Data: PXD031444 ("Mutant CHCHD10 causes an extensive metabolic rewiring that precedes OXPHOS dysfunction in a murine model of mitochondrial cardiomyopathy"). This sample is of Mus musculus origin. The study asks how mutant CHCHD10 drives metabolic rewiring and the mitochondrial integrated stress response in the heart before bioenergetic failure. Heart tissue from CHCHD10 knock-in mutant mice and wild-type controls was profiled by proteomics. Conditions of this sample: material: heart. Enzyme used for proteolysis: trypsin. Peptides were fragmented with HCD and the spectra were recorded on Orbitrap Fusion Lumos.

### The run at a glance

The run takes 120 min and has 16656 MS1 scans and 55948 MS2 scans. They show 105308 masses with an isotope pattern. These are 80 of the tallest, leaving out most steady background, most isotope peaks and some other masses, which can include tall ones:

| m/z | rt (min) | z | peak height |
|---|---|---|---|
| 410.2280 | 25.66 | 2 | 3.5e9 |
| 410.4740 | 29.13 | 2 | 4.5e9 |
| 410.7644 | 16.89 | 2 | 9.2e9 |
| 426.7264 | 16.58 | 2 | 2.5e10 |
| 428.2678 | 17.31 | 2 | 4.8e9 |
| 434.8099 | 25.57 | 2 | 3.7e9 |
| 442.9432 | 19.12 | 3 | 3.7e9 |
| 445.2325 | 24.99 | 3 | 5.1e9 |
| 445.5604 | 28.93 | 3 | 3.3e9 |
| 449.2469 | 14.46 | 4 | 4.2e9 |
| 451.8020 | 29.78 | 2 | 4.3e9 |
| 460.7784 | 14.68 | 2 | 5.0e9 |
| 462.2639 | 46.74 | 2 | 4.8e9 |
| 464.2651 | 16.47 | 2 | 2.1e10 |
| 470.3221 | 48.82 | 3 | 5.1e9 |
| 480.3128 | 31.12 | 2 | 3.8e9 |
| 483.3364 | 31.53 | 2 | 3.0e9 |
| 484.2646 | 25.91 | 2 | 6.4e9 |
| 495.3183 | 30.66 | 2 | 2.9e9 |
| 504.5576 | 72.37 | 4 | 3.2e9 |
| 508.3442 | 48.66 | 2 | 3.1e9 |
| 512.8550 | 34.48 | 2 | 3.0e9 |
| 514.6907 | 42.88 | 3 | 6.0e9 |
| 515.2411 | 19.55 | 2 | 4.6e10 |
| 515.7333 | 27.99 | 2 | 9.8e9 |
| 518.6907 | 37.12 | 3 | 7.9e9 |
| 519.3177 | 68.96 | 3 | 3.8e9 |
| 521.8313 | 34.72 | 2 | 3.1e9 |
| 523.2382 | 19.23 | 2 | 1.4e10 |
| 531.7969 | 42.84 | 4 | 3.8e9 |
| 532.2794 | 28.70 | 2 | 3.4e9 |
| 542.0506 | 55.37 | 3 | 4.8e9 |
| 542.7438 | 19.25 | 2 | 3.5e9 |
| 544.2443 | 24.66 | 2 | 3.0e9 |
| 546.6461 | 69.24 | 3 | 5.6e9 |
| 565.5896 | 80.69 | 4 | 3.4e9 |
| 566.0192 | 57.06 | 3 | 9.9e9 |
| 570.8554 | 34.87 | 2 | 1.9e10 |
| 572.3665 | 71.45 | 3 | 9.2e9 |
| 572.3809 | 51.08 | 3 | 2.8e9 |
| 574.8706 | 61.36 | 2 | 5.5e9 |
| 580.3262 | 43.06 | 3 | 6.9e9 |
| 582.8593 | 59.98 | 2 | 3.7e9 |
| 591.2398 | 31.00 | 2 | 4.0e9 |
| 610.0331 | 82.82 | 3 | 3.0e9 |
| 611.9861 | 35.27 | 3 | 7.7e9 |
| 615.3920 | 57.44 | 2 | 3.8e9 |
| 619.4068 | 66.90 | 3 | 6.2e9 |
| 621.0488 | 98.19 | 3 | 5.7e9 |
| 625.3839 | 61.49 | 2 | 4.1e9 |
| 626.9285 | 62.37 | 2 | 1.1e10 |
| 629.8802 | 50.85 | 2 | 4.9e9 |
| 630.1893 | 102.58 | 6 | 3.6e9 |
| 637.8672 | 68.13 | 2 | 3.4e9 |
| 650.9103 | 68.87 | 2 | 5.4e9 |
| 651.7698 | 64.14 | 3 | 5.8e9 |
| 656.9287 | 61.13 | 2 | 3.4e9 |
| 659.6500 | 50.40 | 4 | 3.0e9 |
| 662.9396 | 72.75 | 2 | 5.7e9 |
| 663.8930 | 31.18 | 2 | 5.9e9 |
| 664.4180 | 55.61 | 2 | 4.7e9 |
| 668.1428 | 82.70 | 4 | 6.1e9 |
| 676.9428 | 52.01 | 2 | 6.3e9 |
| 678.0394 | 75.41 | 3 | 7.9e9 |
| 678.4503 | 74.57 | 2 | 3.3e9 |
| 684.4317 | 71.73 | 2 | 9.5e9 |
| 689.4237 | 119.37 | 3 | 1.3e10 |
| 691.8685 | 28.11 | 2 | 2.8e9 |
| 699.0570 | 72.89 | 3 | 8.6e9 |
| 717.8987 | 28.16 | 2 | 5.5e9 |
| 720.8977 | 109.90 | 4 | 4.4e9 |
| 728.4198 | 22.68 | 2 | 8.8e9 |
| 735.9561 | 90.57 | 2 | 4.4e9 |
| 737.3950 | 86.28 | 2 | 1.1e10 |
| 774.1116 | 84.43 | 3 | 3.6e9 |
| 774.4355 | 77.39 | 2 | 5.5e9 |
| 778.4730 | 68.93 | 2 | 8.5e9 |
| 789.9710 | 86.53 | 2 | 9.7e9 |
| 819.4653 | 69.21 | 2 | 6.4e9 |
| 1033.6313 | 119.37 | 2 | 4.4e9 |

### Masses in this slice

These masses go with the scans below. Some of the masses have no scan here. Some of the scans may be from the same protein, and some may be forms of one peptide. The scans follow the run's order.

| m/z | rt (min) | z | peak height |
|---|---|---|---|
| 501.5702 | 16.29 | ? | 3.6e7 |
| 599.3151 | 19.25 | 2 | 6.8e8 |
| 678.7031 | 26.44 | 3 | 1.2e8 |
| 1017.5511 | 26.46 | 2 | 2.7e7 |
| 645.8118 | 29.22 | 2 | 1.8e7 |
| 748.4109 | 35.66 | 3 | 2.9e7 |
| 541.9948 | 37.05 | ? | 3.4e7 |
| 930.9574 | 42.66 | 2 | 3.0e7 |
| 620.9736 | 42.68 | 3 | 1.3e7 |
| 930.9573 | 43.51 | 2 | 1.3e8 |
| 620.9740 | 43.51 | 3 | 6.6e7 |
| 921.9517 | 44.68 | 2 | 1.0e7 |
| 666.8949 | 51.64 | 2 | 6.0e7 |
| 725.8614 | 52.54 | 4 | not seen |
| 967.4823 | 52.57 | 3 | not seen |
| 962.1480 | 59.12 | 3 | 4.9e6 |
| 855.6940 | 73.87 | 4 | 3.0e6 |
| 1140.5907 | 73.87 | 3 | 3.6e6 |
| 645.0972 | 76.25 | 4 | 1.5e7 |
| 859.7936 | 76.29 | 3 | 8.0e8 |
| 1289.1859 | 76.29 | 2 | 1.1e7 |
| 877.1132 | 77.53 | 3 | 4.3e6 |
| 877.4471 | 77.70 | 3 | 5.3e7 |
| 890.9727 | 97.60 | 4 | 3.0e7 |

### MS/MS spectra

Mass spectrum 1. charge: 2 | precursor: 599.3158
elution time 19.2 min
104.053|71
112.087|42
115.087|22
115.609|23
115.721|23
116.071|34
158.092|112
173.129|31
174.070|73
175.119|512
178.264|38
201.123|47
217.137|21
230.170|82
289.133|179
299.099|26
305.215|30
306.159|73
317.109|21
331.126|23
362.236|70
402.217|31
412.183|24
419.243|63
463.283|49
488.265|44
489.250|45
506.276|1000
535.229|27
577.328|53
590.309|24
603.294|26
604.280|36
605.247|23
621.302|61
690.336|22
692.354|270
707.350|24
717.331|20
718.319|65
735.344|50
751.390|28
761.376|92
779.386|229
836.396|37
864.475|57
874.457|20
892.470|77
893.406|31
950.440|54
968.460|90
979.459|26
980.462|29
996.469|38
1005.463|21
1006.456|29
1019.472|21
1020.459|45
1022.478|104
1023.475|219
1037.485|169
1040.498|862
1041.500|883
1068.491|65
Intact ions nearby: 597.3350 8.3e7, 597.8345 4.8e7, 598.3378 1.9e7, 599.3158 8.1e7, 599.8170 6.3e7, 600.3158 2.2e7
Explained peaks: 104.053 is imm. M; 112.087 is imm. R-NH3; 158.092 is y1-NH3; 173.129 is internal-SL-CO; 175.119 is y1; 201.123 is internal-SL; 289.133 is y2-NH3; 299.099 is internal-NDS-H2O; 305.215 is cleaved tag; 306.159 is y2; 317.109 is internal-NDS; 331.126 is internal-TND; 362.236 is b1; 402.217 is y3-NH3; 419.243 is y3; 463.283 is b2; 488.265 is y4-H2O; 489.250 is y4-NH3; 506.276 is y4; 577.328 is b3; 590.309 is precursor-H2O²⁺; 603.294 is y5-H2O; 604.280 is y5-NH3; 621.302 is y5; 692.354 is b4; 717.331 is y6-H2O; 718.319 is y6-NH3; 735.344 is y6; 751.390 is a5; 761.376 is b5-H2O; 779.386 is b5; 836.396 is y7; 864.475 is a6; 874.457 is b6-H2O; 892.470 is b6
Interpretation: (+304.21)-GTNDSLMR (very strong)

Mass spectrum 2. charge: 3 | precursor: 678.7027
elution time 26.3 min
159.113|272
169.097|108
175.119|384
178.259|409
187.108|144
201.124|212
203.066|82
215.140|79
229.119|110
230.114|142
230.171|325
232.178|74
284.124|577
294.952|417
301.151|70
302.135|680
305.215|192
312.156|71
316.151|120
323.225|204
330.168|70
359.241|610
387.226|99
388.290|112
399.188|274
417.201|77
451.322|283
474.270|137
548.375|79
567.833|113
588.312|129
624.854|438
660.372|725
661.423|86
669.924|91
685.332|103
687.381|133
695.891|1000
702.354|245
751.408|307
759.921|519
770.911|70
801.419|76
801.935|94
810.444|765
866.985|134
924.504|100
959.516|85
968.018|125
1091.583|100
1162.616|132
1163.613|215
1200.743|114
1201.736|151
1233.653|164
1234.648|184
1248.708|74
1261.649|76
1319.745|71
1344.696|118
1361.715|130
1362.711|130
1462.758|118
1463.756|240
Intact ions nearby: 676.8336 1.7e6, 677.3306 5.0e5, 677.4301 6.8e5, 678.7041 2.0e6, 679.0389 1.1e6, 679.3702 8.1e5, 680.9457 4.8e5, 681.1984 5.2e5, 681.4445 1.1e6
Explained peaks: 159.113 is a2; 169.097 is b2-H2O; 175.119 is y1; 187.108 is b2; 201.124 is internal-DL-CO; 203.066 is internal-SD; 215.140 is internal-LT; 229.119 is internal-DL; 230.114 is internal-TQ; 284.124 is b3-H2O; 301.151 is internal-TQA; 302.135 is b3; 305.215 is cleaved tag; 312.156 is internal-DLT-H2O; 316.151 is internal-SDL; 330.168 is internal-DLT; 359.241 is y3; 417.201 is internal-SDLT; 474.270 is y4; 567.833 is y7²⁺; 588.312 is y5; 624.854 is y8²⁺; 660.372 is y9²⁺; 685.332 is y6-NH3; 687.381 is y10-NH3²⁺; 695.891 is y10²⁺; 702.354 is y6; 751.408 is y11-NH3²⁺; 759.921 is y11²⁺; 801.935 is y12-NH3²⁺; 810.444 is y12²⁺; 866.985 is y13²⁺; 924.504 is y14²⁺; 968.018 is y15²⁺; 1248.708 is y8; 1319.745 is y9
Interpretation: VSDLTQAANK(+304.21)NNDALR (very strong)

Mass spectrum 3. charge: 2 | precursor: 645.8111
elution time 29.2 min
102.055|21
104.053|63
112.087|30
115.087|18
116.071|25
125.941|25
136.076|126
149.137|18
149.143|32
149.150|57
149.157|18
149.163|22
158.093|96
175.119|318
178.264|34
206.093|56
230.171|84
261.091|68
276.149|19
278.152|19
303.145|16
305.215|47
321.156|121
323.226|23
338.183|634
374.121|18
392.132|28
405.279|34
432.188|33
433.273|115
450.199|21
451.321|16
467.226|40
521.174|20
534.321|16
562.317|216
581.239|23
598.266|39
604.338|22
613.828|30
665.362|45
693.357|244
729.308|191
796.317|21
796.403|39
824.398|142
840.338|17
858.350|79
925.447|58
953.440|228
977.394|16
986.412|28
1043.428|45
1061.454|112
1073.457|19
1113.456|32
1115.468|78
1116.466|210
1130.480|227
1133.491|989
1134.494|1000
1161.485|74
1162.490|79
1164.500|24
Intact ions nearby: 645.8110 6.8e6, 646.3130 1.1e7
Explained peaks: 102.055 is imm. E; 104.053 is imm. M; 112.087 is imm. R-NH3; 136.076 is imm. Y; 158.093 is y1-NH3; 175.119 is y1; 261.091 is internal-EM; 305.215 is cleaved tag; 321.156 is y2-NH3; 338.183 is y2; 374.121 is internal-EMM-H2O; 392.132 is internal-EMM; 405.279 is a1; 433.273 is b1; 450.199 is y3-NH3; 467.226 is y3; 521.174 is internal-EMME; 534.321 is a2; 562.317 is b2; 581.239 is y4-NH3; 598.266 is y4; 665.362 is a3; 693.357 is b3; 729.308 is y5; 796.403 is a4; 824.398 is b4; 840.338 is y6-H2O; 858.350 is y6; 925.447 is a5; 953.440 is b5
Interpretation: (+304.21)-QEMMEYR (very strong)

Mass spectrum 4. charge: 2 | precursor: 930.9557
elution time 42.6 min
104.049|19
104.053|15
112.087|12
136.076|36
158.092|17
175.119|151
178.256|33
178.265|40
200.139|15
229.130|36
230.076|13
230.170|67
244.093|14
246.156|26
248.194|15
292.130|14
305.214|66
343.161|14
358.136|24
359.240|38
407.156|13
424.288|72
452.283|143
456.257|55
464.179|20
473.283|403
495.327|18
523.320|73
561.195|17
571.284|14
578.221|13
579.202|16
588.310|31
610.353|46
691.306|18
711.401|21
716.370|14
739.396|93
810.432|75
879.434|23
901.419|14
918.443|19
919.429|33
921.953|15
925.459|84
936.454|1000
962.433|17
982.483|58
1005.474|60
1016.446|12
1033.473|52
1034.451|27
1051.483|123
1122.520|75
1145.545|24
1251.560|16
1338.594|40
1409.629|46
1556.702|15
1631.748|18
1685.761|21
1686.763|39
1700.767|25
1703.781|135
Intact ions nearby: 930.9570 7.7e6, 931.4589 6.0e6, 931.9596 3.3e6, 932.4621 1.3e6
Explained peaks: 112.087 is imm. R-NH3; 136.076 is imm. Y; 158.092 is y1-NH3; 175.119 is y1; 229.130 is y2-NH3; 230.076 is internal-DN; 244.093 is internal-QD; 246.156 is y2; 292.130 is internal-YQ; 305.214 is cleaved tag; 343.161 is internal-DNI; 358.136 is internal-QDN; 359.240 is y3; 407.156 is internal-YQD; 424.288 is a1; 452.283 is b1; 456.257 is y4-NH3; 464.179 is internal-N(+0.98)GYQ; 473.283 is y4; 495.327 is a2; 523.320 is b2; 571.284 is y5-NH3; 588.310 is y5; 610.353 is b3; 711.401 is a4; 716.370 is y6; 739.396 is b4; 810.432 is b5; 879.434 is y7; 918.443 is y8-H2O; 919.429 is y8-NH3; 921.953 is precursor-H2O²⁺; 925.459 is b6; 936.454 is y8; 982.483 is b7; 1033.473 is y9-H2O; 1034.451 is y9-NH3; 1051.483 is y9; 1122.520 is y10; 1145.545 is b8; 1251.560 is y11; 1338.594 is y12; 1409.629 is y13
Interpretation: (+304.21)-FASEAN(+0.98)GYQDNIAR (very strong)

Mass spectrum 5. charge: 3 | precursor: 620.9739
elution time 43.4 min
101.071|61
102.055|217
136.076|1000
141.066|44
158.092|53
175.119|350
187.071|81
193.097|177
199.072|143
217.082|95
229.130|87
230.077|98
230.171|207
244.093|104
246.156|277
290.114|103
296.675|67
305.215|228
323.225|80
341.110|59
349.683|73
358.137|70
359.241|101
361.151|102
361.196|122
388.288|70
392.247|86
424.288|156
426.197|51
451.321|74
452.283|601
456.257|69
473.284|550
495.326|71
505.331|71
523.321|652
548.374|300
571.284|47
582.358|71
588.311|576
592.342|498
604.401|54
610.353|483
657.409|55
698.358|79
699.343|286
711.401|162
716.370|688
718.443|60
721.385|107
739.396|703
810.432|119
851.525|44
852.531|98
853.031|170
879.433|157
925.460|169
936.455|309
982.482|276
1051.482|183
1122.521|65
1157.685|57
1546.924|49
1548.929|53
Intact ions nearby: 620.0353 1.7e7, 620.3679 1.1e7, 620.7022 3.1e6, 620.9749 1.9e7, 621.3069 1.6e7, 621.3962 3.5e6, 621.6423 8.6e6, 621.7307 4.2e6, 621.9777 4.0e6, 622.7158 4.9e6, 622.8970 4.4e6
Same neutral mass as scan 4, at another charge. Recurring here: that scan's y3, y4, y5, y6, y7, y8, y9 and y10.
Explained peaks: 101.071 is imm. Q; 102.055 is imm. E; 136.076 is imm. Y; 158.092 is y1-NH3; 175.119 is y1; 187.071 is internal-AN(+0.98); 199.072 is internal-SE-H2O; 217.082 is internal-SE; 229.130 is y2-NH3; 230.077 is internal-DN; 244.093 is internal-QD; 246.156 is y2; 305.215 is cleaved tag; 349.683 is y6-H2O²⁺; 358.137 is internal-QDN; 359.241 is y3; 424.288 is a1; 452.283 is b1; 456.257 is y4-NH3; 473.284 is y4; 495.326 is a2; 523.321 is b2; 571.284 is y5-NH3; 582.358 is a3; 588.311 is y5; 592.342 is b3-H2O; 610.353 is b3; 698.358 is y6-H2O; 699.343 is y6-NH3; 711.401 is a4; 716.370 is y6; 721.385 is b4-H2O; 739.396 is b4; 810.432 is b5; 879.433 is y7; 925.460 is b6; 936.455 is y8; 982.482 is b7; 1051.482 is y9; 1122.521 is y10
Interpretation: (+304.21)-FASEAN(+0.98)GYQDNIAR (very strong)

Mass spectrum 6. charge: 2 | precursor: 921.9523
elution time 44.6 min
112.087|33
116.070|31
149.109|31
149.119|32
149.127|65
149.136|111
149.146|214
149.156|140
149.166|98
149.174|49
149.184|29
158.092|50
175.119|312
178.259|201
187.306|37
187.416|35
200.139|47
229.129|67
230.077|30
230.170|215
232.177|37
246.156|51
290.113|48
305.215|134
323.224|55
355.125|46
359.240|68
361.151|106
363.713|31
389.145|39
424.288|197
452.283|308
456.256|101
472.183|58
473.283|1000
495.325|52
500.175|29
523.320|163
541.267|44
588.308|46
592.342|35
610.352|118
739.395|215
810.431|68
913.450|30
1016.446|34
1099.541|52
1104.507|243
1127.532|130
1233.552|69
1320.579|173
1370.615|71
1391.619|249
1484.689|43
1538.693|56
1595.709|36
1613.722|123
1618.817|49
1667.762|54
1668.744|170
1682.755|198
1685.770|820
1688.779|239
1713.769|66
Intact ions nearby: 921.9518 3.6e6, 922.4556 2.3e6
Against scan 4, this peptide measures about 18.01 Da lighter. Recurring here: scan 4's b3, b4, b5, y1, y2, y3, y4 and y5. Shifted by that mass: that scan's b8 to 1127.532, y10 to 1104.507, y11 to 1233.552, y12 to 1320.579, y13 to 1391.619.
Explained peaks: 112.087 is imm. R-NH3; 158.092 is y1-NH3; 175.119 is y1; 229.129 is y2-NH3; 230.077 is internal-DN; 246.156 is y2; 305.215 is cleaved tag; 355.125 is internal-EAN(-17.03)G; 359.240 is y3; 389.145 is internal-AN(-17.03)GY; 424.288 is a1; 452.283 is b1; 456.256 is y4-NH3; 473.283 is y4; 495.325 is a2; 523.320 is b2; 588.308 is y5; 592.342 is b3-H2O; 610.352 is b3; 739.395 is b4; 810.431 is b5; 1016.446 is y9-NH3; 1099.541 is a8; 1104.507 is y10; 1127.532 is b8; 1233.552 is y11; 1320.579 is y12; 1370.615 is b10; 1391.619 is y13
Interpretation: (+304.21)-FASEAN(-17.03)GYQDNIAR (moderate)

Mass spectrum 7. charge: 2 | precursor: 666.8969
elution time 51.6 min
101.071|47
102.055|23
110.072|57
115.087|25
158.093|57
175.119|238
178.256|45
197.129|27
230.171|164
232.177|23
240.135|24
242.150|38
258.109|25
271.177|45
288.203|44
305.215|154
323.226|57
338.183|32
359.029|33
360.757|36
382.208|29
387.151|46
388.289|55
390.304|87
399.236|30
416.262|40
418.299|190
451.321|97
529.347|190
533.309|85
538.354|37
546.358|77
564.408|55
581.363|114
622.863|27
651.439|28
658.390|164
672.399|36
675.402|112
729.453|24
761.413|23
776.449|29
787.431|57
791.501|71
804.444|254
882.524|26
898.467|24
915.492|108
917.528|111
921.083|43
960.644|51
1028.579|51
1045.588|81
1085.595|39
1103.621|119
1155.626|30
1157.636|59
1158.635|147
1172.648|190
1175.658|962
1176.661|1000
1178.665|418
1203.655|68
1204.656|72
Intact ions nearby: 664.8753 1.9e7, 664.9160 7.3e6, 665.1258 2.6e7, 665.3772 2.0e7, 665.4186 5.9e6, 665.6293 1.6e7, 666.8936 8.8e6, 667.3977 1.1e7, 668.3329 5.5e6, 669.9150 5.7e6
Explained peaks: 101.071 is imm. Q; 102.055 is imm. E; 158.093 is y1-NH3; 175.119 is y1; 271.177 is y2-NH3; 288.203 is y2; 305.215 is cleaved tag; 387.151 is internal-QEE; 390.304 is a1; 399.236 is y3-NH3; 416.262 is y3; 418.299 is b1; 529.347 is y4; 546.358 is b2; 658.390 is y5; 675.402 is b3; 776.449 is a4; 787.431 is y6; 804.444 is b4; 898.467 is y7-NH3; 915.492 is y7; 917.528 is b5; 1045.588 is b6
Interpretation: (+304.21)-LQEEIQLR (very strong)

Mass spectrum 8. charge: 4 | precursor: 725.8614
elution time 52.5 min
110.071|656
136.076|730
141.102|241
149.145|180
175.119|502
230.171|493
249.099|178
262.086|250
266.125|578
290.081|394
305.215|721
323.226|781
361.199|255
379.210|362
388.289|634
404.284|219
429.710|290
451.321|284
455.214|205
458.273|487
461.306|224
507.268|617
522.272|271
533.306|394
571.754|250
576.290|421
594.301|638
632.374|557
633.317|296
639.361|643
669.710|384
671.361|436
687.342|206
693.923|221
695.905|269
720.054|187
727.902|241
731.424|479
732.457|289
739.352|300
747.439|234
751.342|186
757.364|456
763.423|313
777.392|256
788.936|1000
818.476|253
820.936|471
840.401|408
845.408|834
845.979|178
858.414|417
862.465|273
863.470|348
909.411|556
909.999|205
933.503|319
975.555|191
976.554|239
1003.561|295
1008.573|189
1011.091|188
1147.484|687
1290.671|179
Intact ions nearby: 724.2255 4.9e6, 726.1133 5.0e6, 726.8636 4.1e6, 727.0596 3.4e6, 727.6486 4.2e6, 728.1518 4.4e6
Explained peaks: 110.071 is imm. H; 136.076 is imm. Y; 175.119 is y1; 249.099 is b2-NH3; 262.086 is internal-TC(+57.02); 266.125 is b2; 290.081 is internal-C(+57.02)E; 305.215 is cleaved tag; 361.199 is b3-H2O; 379.210 is b3; 429.710 is b7²⁺; 455.214 is y8²⁺; 458.273 is y4-CH4SO; 507.268 is b4; 522.272 is y4; 576.290 is b5-H2O; 594.301 is b5; 639.361 is y9-CH4SO²⁺; 671.361 is y9²⁺; 687.342 is y6-CH4SO; 695.905 is y10-CH4SO²⁺; 727.902 is y10²⁺; 731.424 is y11-CH4SO²⁺; 732.457 is internal-DALK(+304.21); 739.352 is b6-H2O; 751.342 is y6; 757.364 is b6; 763.423 is y11²⁺; 788.936 is y12-CH4SO²⁺; 820.936 is y12²⁺; 840.401 is b7-H2O; 845.408 is y8-CH4SO; 858.414 is b7; 909.411 is y8; 1147.484 is b9
Interpretation: HQIQSYTC(+57.02)EIDALK(+304.21)GTNDSLM(+15.99)R (very strong)

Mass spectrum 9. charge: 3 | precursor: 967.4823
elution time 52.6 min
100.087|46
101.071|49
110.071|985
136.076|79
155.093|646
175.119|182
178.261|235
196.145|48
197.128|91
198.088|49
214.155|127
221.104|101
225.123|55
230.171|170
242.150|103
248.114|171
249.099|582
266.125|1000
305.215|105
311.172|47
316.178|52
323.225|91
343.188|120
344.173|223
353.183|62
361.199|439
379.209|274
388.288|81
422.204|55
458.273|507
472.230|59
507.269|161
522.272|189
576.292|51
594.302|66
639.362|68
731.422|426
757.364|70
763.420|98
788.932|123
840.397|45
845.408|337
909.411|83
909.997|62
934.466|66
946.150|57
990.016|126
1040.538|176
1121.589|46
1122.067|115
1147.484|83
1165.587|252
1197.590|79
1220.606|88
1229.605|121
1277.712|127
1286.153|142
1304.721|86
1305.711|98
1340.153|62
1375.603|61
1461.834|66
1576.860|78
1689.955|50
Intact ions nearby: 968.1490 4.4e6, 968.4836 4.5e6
Same neutral mass as scan 8, in a different charge state and at about the same time. Recurring here: scan 8's b4, b5, b6, b9, y1, y4, y8 and y11²⁺.
Explained peaks: 101.071 is imm. Q; 110.071 is imm. H; 136.076 is imm. Y; 175.119 is y1; 214.155 is internal-QI-CO; 242.150 is internal-QI; 248.114 is b2-H2O; 249.099 is b2-NH3; 266.125 is b2; 305.215 is cleaved tag; 361.199 is b3-H2O; 379.209 is b3; 458.273 is y4-CH4SO; 507.269 is b4; 522.272 is y4; 576.292 is b5-H2O; 594.302 is b5; 731.422 is y11-CH4SO²⁺; 757.364 is b6; 763.420 is y11²⁺; 840.397 is b7-H2O; 845.408 is y8-CH4SO; 909.411 is y8; 946.150 is precursor-CH4SO³⁺; 1147.484 is b9; 1165.587 is y18-CH4SO²⁺; 1197.590 is y18²⁺; 1277.712 is y9-CH4SO; 1375.603 is b11; 1461.834 is y11-CH4SO; 1576.860 is y12-CH4SO; 1689.955 is y13-CH4SO
Interpretation: HQIQSYTC(+57.02)EIDALK(+304.21)GTNDSLM(+15.99)R (strong)

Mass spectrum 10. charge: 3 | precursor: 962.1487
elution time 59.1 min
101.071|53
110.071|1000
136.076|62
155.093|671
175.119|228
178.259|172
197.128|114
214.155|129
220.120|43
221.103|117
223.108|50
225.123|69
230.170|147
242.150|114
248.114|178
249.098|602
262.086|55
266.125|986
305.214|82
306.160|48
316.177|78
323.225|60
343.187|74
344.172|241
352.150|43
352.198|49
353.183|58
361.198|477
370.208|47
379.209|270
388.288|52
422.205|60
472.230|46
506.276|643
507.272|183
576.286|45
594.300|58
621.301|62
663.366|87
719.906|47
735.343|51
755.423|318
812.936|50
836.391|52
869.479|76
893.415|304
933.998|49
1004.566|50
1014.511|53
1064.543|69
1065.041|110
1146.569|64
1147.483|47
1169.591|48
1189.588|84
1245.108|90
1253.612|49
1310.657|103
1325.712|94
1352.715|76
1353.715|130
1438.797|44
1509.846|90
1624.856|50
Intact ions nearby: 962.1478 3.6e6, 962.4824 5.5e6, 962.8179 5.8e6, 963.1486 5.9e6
Relative to scan 8, this peptide measures about 15.99 Da lighter. Recurring here: scan 8's b2, b3, b4, b5, b9 and y1. Moved by the same mass, divided by the ion's charge: scan 8's y4 to 506.276, y6 to 735.343, y8 to 893.415, y9²⁺ to 663.366, y10²⁺ to 719.906.
Explained peaks: 101.071 is imm. Q; 110.071 is imm. H; 136.076 is imm. Y; 175.119 is y1; 214.155 is internal-QI-CO; 242.150 is internal-QI; 248.114 is b2-H2O; 249.098 is b2-NH3; 262.086 is internal-TC(+57.02); 266.125 is b2; 305.214 is cleaved tag; 306.160 is y2; 352.150 is internal-SYT; 361.198 is b3-H2O; 370.208 is internal-QIQ; 379.209 is b3; 506.276 is y4; 507.272 is b4; 576.286 is b5-H2O; 594.300 is b5; 621.301 is y5; 663.366 is y9²⁺; 719.906 is y10²⁺; 735.343 is y6; 755.423 is y11²⁺; 812.936 is y12²⁺; 836.391 is y7; 869.479 is y13²⁺; 893.415 is y8; 933.998 is y14²⁺; 1064.543 is y16²⁺; 1065.041 is y16²⁺ M+1; 1147.483 is b9; 1189.588 is y18²⁺; 1245.108 is y19-NH3²⁺; 1253.612 is y19²⁺; 1325.712 is y9; 1438.797 is y10; 1509.846 is y11; 1624.856 is y12
Interpretation: HQIQSYTC(+57.02)EIDALK(+304.21)GTNDSLMR (very strong)

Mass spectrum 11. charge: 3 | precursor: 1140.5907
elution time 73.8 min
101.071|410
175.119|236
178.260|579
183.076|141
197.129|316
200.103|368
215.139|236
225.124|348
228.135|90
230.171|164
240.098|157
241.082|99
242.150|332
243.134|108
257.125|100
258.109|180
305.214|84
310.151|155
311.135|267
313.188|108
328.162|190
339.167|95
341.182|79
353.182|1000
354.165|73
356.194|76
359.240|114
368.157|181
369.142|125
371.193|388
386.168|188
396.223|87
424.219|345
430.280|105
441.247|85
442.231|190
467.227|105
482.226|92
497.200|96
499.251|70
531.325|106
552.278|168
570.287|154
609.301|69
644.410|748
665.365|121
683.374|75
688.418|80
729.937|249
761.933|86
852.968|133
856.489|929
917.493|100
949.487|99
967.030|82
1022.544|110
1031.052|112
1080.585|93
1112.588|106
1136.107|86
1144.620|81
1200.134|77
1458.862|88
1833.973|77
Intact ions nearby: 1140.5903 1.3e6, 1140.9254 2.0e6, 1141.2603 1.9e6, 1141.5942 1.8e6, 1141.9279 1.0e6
Explained peaks: 101.071 is imm. Q; 175.119 is y1; 200.103 is internal-QA; 215.139 is a2; 225.124 is b2-H2O; 228.135 is internal-QV; 240.098 is internal-QE-H2O; 242.150 is internal-LQ; 243.134 is b2; 257.125 is internal-QQ; 258.109 is internal-QE; 305.214 is cleaved tag; 313.188 is internal-LQA; 328.162 is internal-QAQ; 353.182 is b3-H2O; 354.165 is b3-NH3; 356.194 is internal-QQV; 359.240 is y3; 368.157 is internal-QEQ-H2O; 371.193 is b3; 386.168 is internal-QEQ; 424.219 is b4-H2O; 430.280 is y4; 441.247 is internal-LQAQ; 442.231 is b4; 499.251 is internal-QLQE; 531.325 is y5; 552.278 is b5-H2O; 570.287 is b5; 644.410 is y6; 665.365 is b6-H2O; 683.374 is b6; 688.418 is y10²⁺; 729.937 is y11-CH4SO²⁺; 761.933 is y11²⁺; 856.489 is y8; 917.493 is y14-CH4SO²⁺; 949.487 is y14²⁺; 1080.585 is y17-CH4SO²⁺; 1112.588 is y17²⁺; 1458.862 is y11-CH4SO; 1833.973 is y14-CH4SO
Interpretation: ELQAQLQEQQVQVEMDM(+15.99)SK(+304.21)PDLTAALR (strong) / ELQAQLQEQQVQVEM(+15.99)DMSK(+304.21)PDLTAALR (very weak)

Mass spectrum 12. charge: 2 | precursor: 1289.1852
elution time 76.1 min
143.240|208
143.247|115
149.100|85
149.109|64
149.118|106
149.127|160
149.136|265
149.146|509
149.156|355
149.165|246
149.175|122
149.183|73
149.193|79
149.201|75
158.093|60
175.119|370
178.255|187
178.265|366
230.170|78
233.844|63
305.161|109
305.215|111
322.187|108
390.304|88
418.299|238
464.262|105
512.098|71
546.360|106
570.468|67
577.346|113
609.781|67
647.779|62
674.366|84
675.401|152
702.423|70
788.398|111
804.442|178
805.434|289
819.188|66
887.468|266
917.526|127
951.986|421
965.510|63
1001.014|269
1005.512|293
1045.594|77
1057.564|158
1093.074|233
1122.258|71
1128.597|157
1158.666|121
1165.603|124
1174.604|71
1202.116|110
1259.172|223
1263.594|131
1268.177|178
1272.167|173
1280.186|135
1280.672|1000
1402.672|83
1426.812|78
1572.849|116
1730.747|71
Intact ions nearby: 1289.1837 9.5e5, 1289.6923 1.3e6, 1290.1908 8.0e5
Relative to scan 7, the neutral mass is about 1244.58 Da heavier. Shared peaks include scan 7's b1, b2, b3, b4, b5, b6 and y1.
Explained peaks: 158.093 is y1-NH3; 175.119 is y1; 305.161 is y2-NH3; 305.215 is cleaved tag; 322.187 is y2; 390.304 is a1; 418.299 is b1; 464.262 is y4; 546.360 is b2; 577.346 is y5; 674.366 is y6-NH3; 675.401 is b3; 788.398 is y7-NH3; 804.442 is b4; 805.434 is y7; 887.468 is y15²⁺; 917.526 is b5; 951.986 is y16²⁺; 1001.014 is b14²⁺; 1005.512 is y9; 1045.594 is b6; 1057.564 is b15²⁺; 1093.074 is b16²⁺; 1128.597 is b17²⁺; 1158.666 is b7; 1263.594 is y11; 1280.186 is precursor-H2O²⁺; 1280.672 is precursor-NH3²⁺; 1402.672 is y12-NH3; 1572.849 is b10
Interpretation: (+304.21)-LQEEIQLREEAENNLAAFR (very strong)

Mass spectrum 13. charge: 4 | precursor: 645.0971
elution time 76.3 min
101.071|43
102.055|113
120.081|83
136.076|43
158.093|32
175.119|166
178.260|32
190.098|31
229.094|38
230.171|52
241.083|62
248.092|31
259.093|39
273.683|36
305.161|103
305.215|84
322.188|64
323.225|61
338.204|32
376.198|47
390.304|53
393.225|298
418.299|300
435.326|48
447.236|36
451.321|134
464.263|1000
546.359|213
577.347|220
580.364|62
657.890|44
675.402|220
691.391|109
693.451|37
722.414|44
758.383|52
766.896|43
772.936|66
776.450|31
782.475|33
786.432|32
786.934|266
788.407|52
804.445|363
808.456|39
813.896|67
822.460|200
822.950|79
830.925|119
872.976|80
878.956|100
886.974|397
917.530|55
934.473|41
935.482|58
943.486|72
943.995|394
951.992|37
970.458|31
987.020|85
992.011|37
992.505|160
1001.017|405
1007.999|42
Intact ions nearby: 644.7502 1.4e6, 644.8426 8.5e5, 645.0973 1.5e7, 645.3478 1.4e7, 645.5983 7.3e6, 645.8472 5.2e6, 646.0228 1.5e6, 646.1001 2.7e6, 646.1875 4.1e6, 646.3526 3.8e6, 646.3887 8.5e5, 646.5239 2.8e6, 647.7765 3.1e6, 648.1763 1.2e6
The same neutral mass as scan 12, in a different charge state and at about the same time. Shared peaks include that scan's b4, b5, b14²⁺, y1, y2, y4, y5 and y16²⁺.
Explained peaks: 101.071 is imm. Q; 102.055 is imm. E; 120.081 is imm. F; 158.093 is y1-NH3; 175.119 is y1; 229.094 is internal-NN; 241.083 is internal-EE-H2O; 259.093 is internal-EE; 305.161 is y2-NH3; 305.215 is cleaved tag; 322.188 is y2; 376.198 is y3-NH3; 390.304 is a1; 393.225 is y3; 418.299 is b1; 447.236 is y4-NH3; 464.263 is y4; 546.359 is b2; 577.347 is y5; 657.890 is b8²⁺; 675.402 is b3; 691.391 is y6; 722.414 is b9²⁺; 758.383 is y13-NH3²⁺; 766.896 is y13²⁺; 776.450 is a4; 786.432 is b4-H2O; 786.934 is b10²⁺; 788.407 is y7-NH3; 804.445 is b4; 830.925 is y14²⁺; 878.956 is y15-NH3²⁺; 886.974 is b12²⁺; 917.530 is b5; 934.473 is y8; 935.482 is b13-NH3²⁺; 943.995 is b13²⁺; 951.992 is y16²⁺; 992.011 is b14-H2O²⁺; 992.505 is b14-NH3²⁺; 1001.017 is b14²⁺; 1007.999 is y17-NH3²⁺
Interpretation: (+304.21)-LQEEIQLREEAENNLAAFR (very strong)

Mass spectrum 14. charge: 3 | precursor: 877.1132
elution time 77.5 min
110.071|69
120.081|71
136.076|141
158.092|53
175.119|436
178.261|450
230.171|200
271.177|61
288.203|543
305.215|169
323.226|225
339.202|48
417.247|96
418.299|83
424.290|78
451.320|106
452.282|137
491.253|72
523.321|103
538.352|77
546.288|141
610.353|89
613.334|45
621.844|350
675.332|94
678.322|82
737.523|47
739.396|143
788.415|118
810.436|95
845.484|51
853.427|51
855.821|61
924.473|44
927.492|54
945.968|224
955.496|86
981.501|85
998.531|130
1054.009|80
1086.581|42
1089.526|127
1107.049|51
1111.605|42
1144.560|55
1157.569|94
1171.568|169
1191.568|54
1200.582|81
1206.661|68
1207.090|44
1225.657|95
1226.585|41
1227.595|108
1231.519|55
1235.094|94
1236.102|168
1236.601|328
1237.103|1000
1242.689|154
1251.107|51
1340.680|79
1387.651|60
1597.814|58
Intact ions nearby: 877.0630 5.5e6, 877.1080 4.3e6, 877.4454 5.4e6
Relative to scan 5, this peptide measures about 768.42 Da heavier. The peaks in common include that scan's b1, b2, b3, b4, b5 and y1.
Explained peaks: 120.081 is imm. F; 136.076 is imm. Y; 158.092 is y1-NH3; 175.119 is y1; 271.177 is y2-NH3; 288.203 is y2; 305.215 is cleaved tag; 417.247 is y3; 424.290 is a1; 452.282 is b1; 523.321 is b2; 546.288 is y4; 610.353 is b3; 613.334 is y10-NH3²⁺; 621.844 is y10²⁺; 675.332 is y5; 739.396 is b4; 788.415 is y6; 810.436 is b5; 853.427 is y14²⁺; 924.473 is b6; 927.492 is y7-NH3; 945.968 is y16²⁺; 981.501 is b7; 998.531 is y8-NH3; 1054.009 is y18²⁺; 1089.526 is y19²⁺; 1107.049 is b17²⁺; 1111.605 is y9-NH3; 1144.560 is b8; 1171.568 is b18²⁺; 1225.657 is y10-NH3; 1242.689 is y10; 1340.680 is y11-NH3; 1387.651 is b10
Interpretation: (+304.21)-FASEANGYQDNIARLEEEIR (very strong)

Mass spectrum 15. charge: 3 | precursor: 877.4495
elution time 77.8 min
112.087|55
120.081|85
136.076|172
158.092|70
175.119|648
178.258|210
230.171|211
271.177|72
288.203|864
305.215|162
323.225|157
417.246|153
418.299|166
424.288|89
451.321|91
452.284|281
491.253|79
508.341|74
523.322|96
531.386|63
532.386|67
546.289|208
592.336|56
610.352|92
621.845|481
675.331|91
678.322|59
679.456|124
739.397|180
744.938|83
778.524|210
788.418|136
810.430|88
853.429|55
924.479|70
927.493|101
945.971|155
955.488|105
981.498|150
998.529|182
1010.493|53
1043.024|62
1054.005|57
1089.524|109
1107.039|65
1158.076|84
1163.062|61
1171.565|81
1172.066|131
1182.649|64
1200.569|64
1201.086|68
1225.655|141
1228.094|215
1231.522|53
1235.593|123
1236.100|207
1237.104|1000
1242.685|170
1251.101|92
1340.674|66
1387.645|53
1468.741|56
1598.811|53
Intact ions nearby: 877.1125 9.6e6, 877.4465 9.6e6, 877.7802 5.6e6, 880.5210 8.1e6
Explained peaks: 112.087 is imm. R-NH3; 120.081 is imm. F; 136.076 is imm. Y; 158.092 is y1-NH3; 175.119 is y1; 271.177 is y2-NH3; 288.203 is y2; 305.215 is cleaved tag; 417.246 is y3; 424.288 is a1; 452.284 is b1; 523.322 is b2; 546.289 is y4; 592.336 is b3-H2O; 610.352 is b3; 621.845 is y10²⁺; 675.331 is y5; 739.397 is b4; 788.418 is y6; 810.430 is b5; 853.429 is y14²⁺; 924.479 is b6; 927.493 is y7-NH3; 945.971 is y16²⁺; 981.498 is b7; 998.529 is y8-NH3; 1010.493 is y17²⁺; 1054.005 is y18²⁺; 1089.524 is y19²⁺; 1107.039 is b17²⁺; 1163.062 is b18-NH3²⁺; 1171.565 is b18²⁺; 1172.066 is b18²⁺ M+1; 1225.655 is y10-NH3; 1242.685 is y10; 1340.674 is y11-NH3; 1387.645 is b10; 1468.741 is y12-NH3
Interpretation: (+304.21)-FASEANGYQDNIARLEEEIR via the M+1 peak (very strong)

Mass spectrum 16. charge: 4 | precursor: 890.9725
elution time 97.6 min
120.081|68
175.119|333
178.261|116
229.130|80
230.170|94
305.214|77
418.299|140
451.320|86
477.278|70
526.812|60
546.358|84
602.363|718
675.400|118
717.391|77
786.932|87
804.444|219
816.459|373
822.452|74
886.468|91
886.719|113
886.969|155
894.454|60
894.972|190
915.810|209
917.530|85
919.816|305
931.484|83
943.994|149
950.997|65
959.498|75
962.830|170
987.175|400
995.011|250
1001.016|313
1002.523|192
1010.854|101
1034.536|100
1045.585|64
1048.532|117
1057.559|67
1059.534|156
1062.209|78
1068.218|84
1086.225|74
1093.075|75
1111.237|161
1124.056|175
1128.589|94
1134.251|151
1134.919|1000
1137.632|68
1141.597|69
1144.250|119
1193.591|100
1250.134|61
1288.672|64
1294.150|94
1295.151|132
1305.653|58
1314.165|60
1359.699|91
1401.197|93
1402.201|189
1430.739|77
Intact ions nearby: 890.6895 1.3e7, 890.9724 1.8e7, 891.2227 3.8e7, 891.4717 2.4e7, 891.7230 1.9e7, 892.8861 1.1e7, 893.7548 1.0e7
Against scan 13, this peptide measures about 983.50 Da heavier. Recurring here: that scan's b3, b4, b5, b10²⁺, b12²⁺, b13²⁺, b14²⁺ and y1.
Explained peaks: 120.081 is imm. F; 175.119 is y1; 229.130 is y2-NH3; 305.214 is cleaved tag; 418.299 is b1; 546.358 is b2; 602.363 is y6; 675.400 is b3; 717.391 is y7; 786.932 is b10²⁺; 804.444 is b4; 816.459 is y8; 822.452 is b11²⁺; 886.468 is precursor-H2O⁴⁺; 886.719 is precursor-NH3⁴⁺; 886.969 is b12²⁺; 894.972 is y17²⁺; 915.810 is b21³⁺; 917.530 is b5; 919.816 is y25³⁺; 931.484 is y9; 943.994 is b13²⁺; 959.498 is y18²⁺; 962.830 is y26³⁺; 987.175 is b23³⁺; 995.011 is y19²⁺; 1001.016 is b14²⁺; 1002.523 is y10; 1010.854 is b24³⁺; 1034.536 is b25³⁺; 1045.585 is b6; 1048.532 is y28³⁺; 1057.559 is b15²⁺; 1059.534 is y20²⁺; 1068.218 is b26³⁺; 1093.075 is b16²⁺; 1124.056 is y21²⁺; 1128.589 is b17²⁺; 1141.597 is y11-NH3; 1250.134 is y23-NH3²⁺; 1288.672 is y12-NH3; 1314.165 is y24-NH3²⁺; 1359.699 is y13-NH3; 1430.739 is y14-NH3
Interpretation: (+304.21)-LQEEIQLREEAENNLAAFRADVDAATLAR (very strong)

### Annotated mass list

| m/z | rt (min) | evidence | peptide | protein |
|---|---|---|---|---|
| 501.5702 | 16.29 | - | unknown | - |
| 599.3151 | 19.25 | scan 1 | (+304.21)-GTNDSLMR | Des |
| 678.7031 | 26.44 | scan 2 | VSDLTQAANK(+304.21)NNDALR | Des |
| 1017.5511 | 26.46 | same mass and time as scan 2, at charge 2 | VSDLTQAANK(+304.21)NNDALR | Des |
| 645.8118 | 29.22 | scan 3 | (+304.21)-QEMMEYR | Des |
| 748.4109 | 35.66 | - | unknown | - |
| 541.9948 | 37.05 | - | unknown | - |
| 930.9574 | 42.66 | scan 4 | (+304.21)-FASEAN(+0.98)GYQDNIAR | Des |
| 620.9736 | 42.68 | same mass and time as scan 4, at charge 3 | (+304.21)-FASEAN(+0.98)GYQDNIAR | Des |
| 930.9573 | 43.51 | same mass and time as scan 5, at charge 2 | (+304.21)-FASEAN(+0.98)GYQDNIAR | Des |
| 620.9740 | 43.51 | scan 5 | (+304.21)-FASEAN(+0.98)GYQDNIAR | Des |
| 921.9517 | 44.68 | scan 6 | (+304.21)-FASEAN(-17.03)GYQDNIAR (uncertain) | Des, if the peptide is right |
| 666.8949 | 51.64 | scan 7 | (+304.21)-LQEEIQLR | Des |
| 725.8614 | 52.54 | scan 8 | HQIQSYTC(+57.02)EIDALK(+304.21)GTNDSLM(+15.99)R | Des |
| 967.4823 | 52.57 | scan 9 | HQIQSYTC(+57.02)EIDALK(+304.21)GTNDSLM(+15.99)R | Des |
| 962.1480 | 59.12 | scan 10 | HQIQSYTC(+57.02)EIDALK(+304.21)GTNDSLMR | Des |
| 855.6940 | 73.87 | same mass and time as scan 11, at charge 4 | ELQAQLQEQQVQVEMDM(+15.99)SK(+304.21)PDLTAALR (site uncertain) | Des |
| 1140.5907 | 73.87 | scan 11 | ELQAQLQEQQVQVEMDM(+15.99)SK(+304.21)PDLTAALR (site uncertain) | Des |
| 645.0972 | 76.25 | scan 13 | (+304.21)-LQEEIQLREEAENNLAAFR | Des |
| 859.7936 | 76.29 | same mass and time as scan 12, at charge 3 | (+304.21)-LQEEIQLREEAENNLAAFR | Des |
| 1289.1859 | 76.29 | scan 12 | (+304.21)-LQEEIQLREEAENNLAAFR | Des |
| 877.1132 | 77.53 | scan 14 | (+304.21)-FASEANGYQDNIARLEEEIR | Des |
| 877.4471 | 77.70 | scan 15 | (+304.21)-FASEANGYQDNIARLEEEIR via the M+1 peak | Des |
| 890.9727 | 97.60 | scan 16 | (+304.21)-LQEEIQLREEAENNLAAFRADVDAATLAR | Des |

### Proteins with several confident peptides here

- Scans 1, 2, 3, 4, 5, 7, 8, 9, 10, 11, 12, 13, 14, 15 and 16: 10 peptides of Desmin (Des, P31001). These scans cover residues 193-221, 248-274, 299-314, 318-346 and 355-374 of its 469 residues. Scan 6 may belong here too.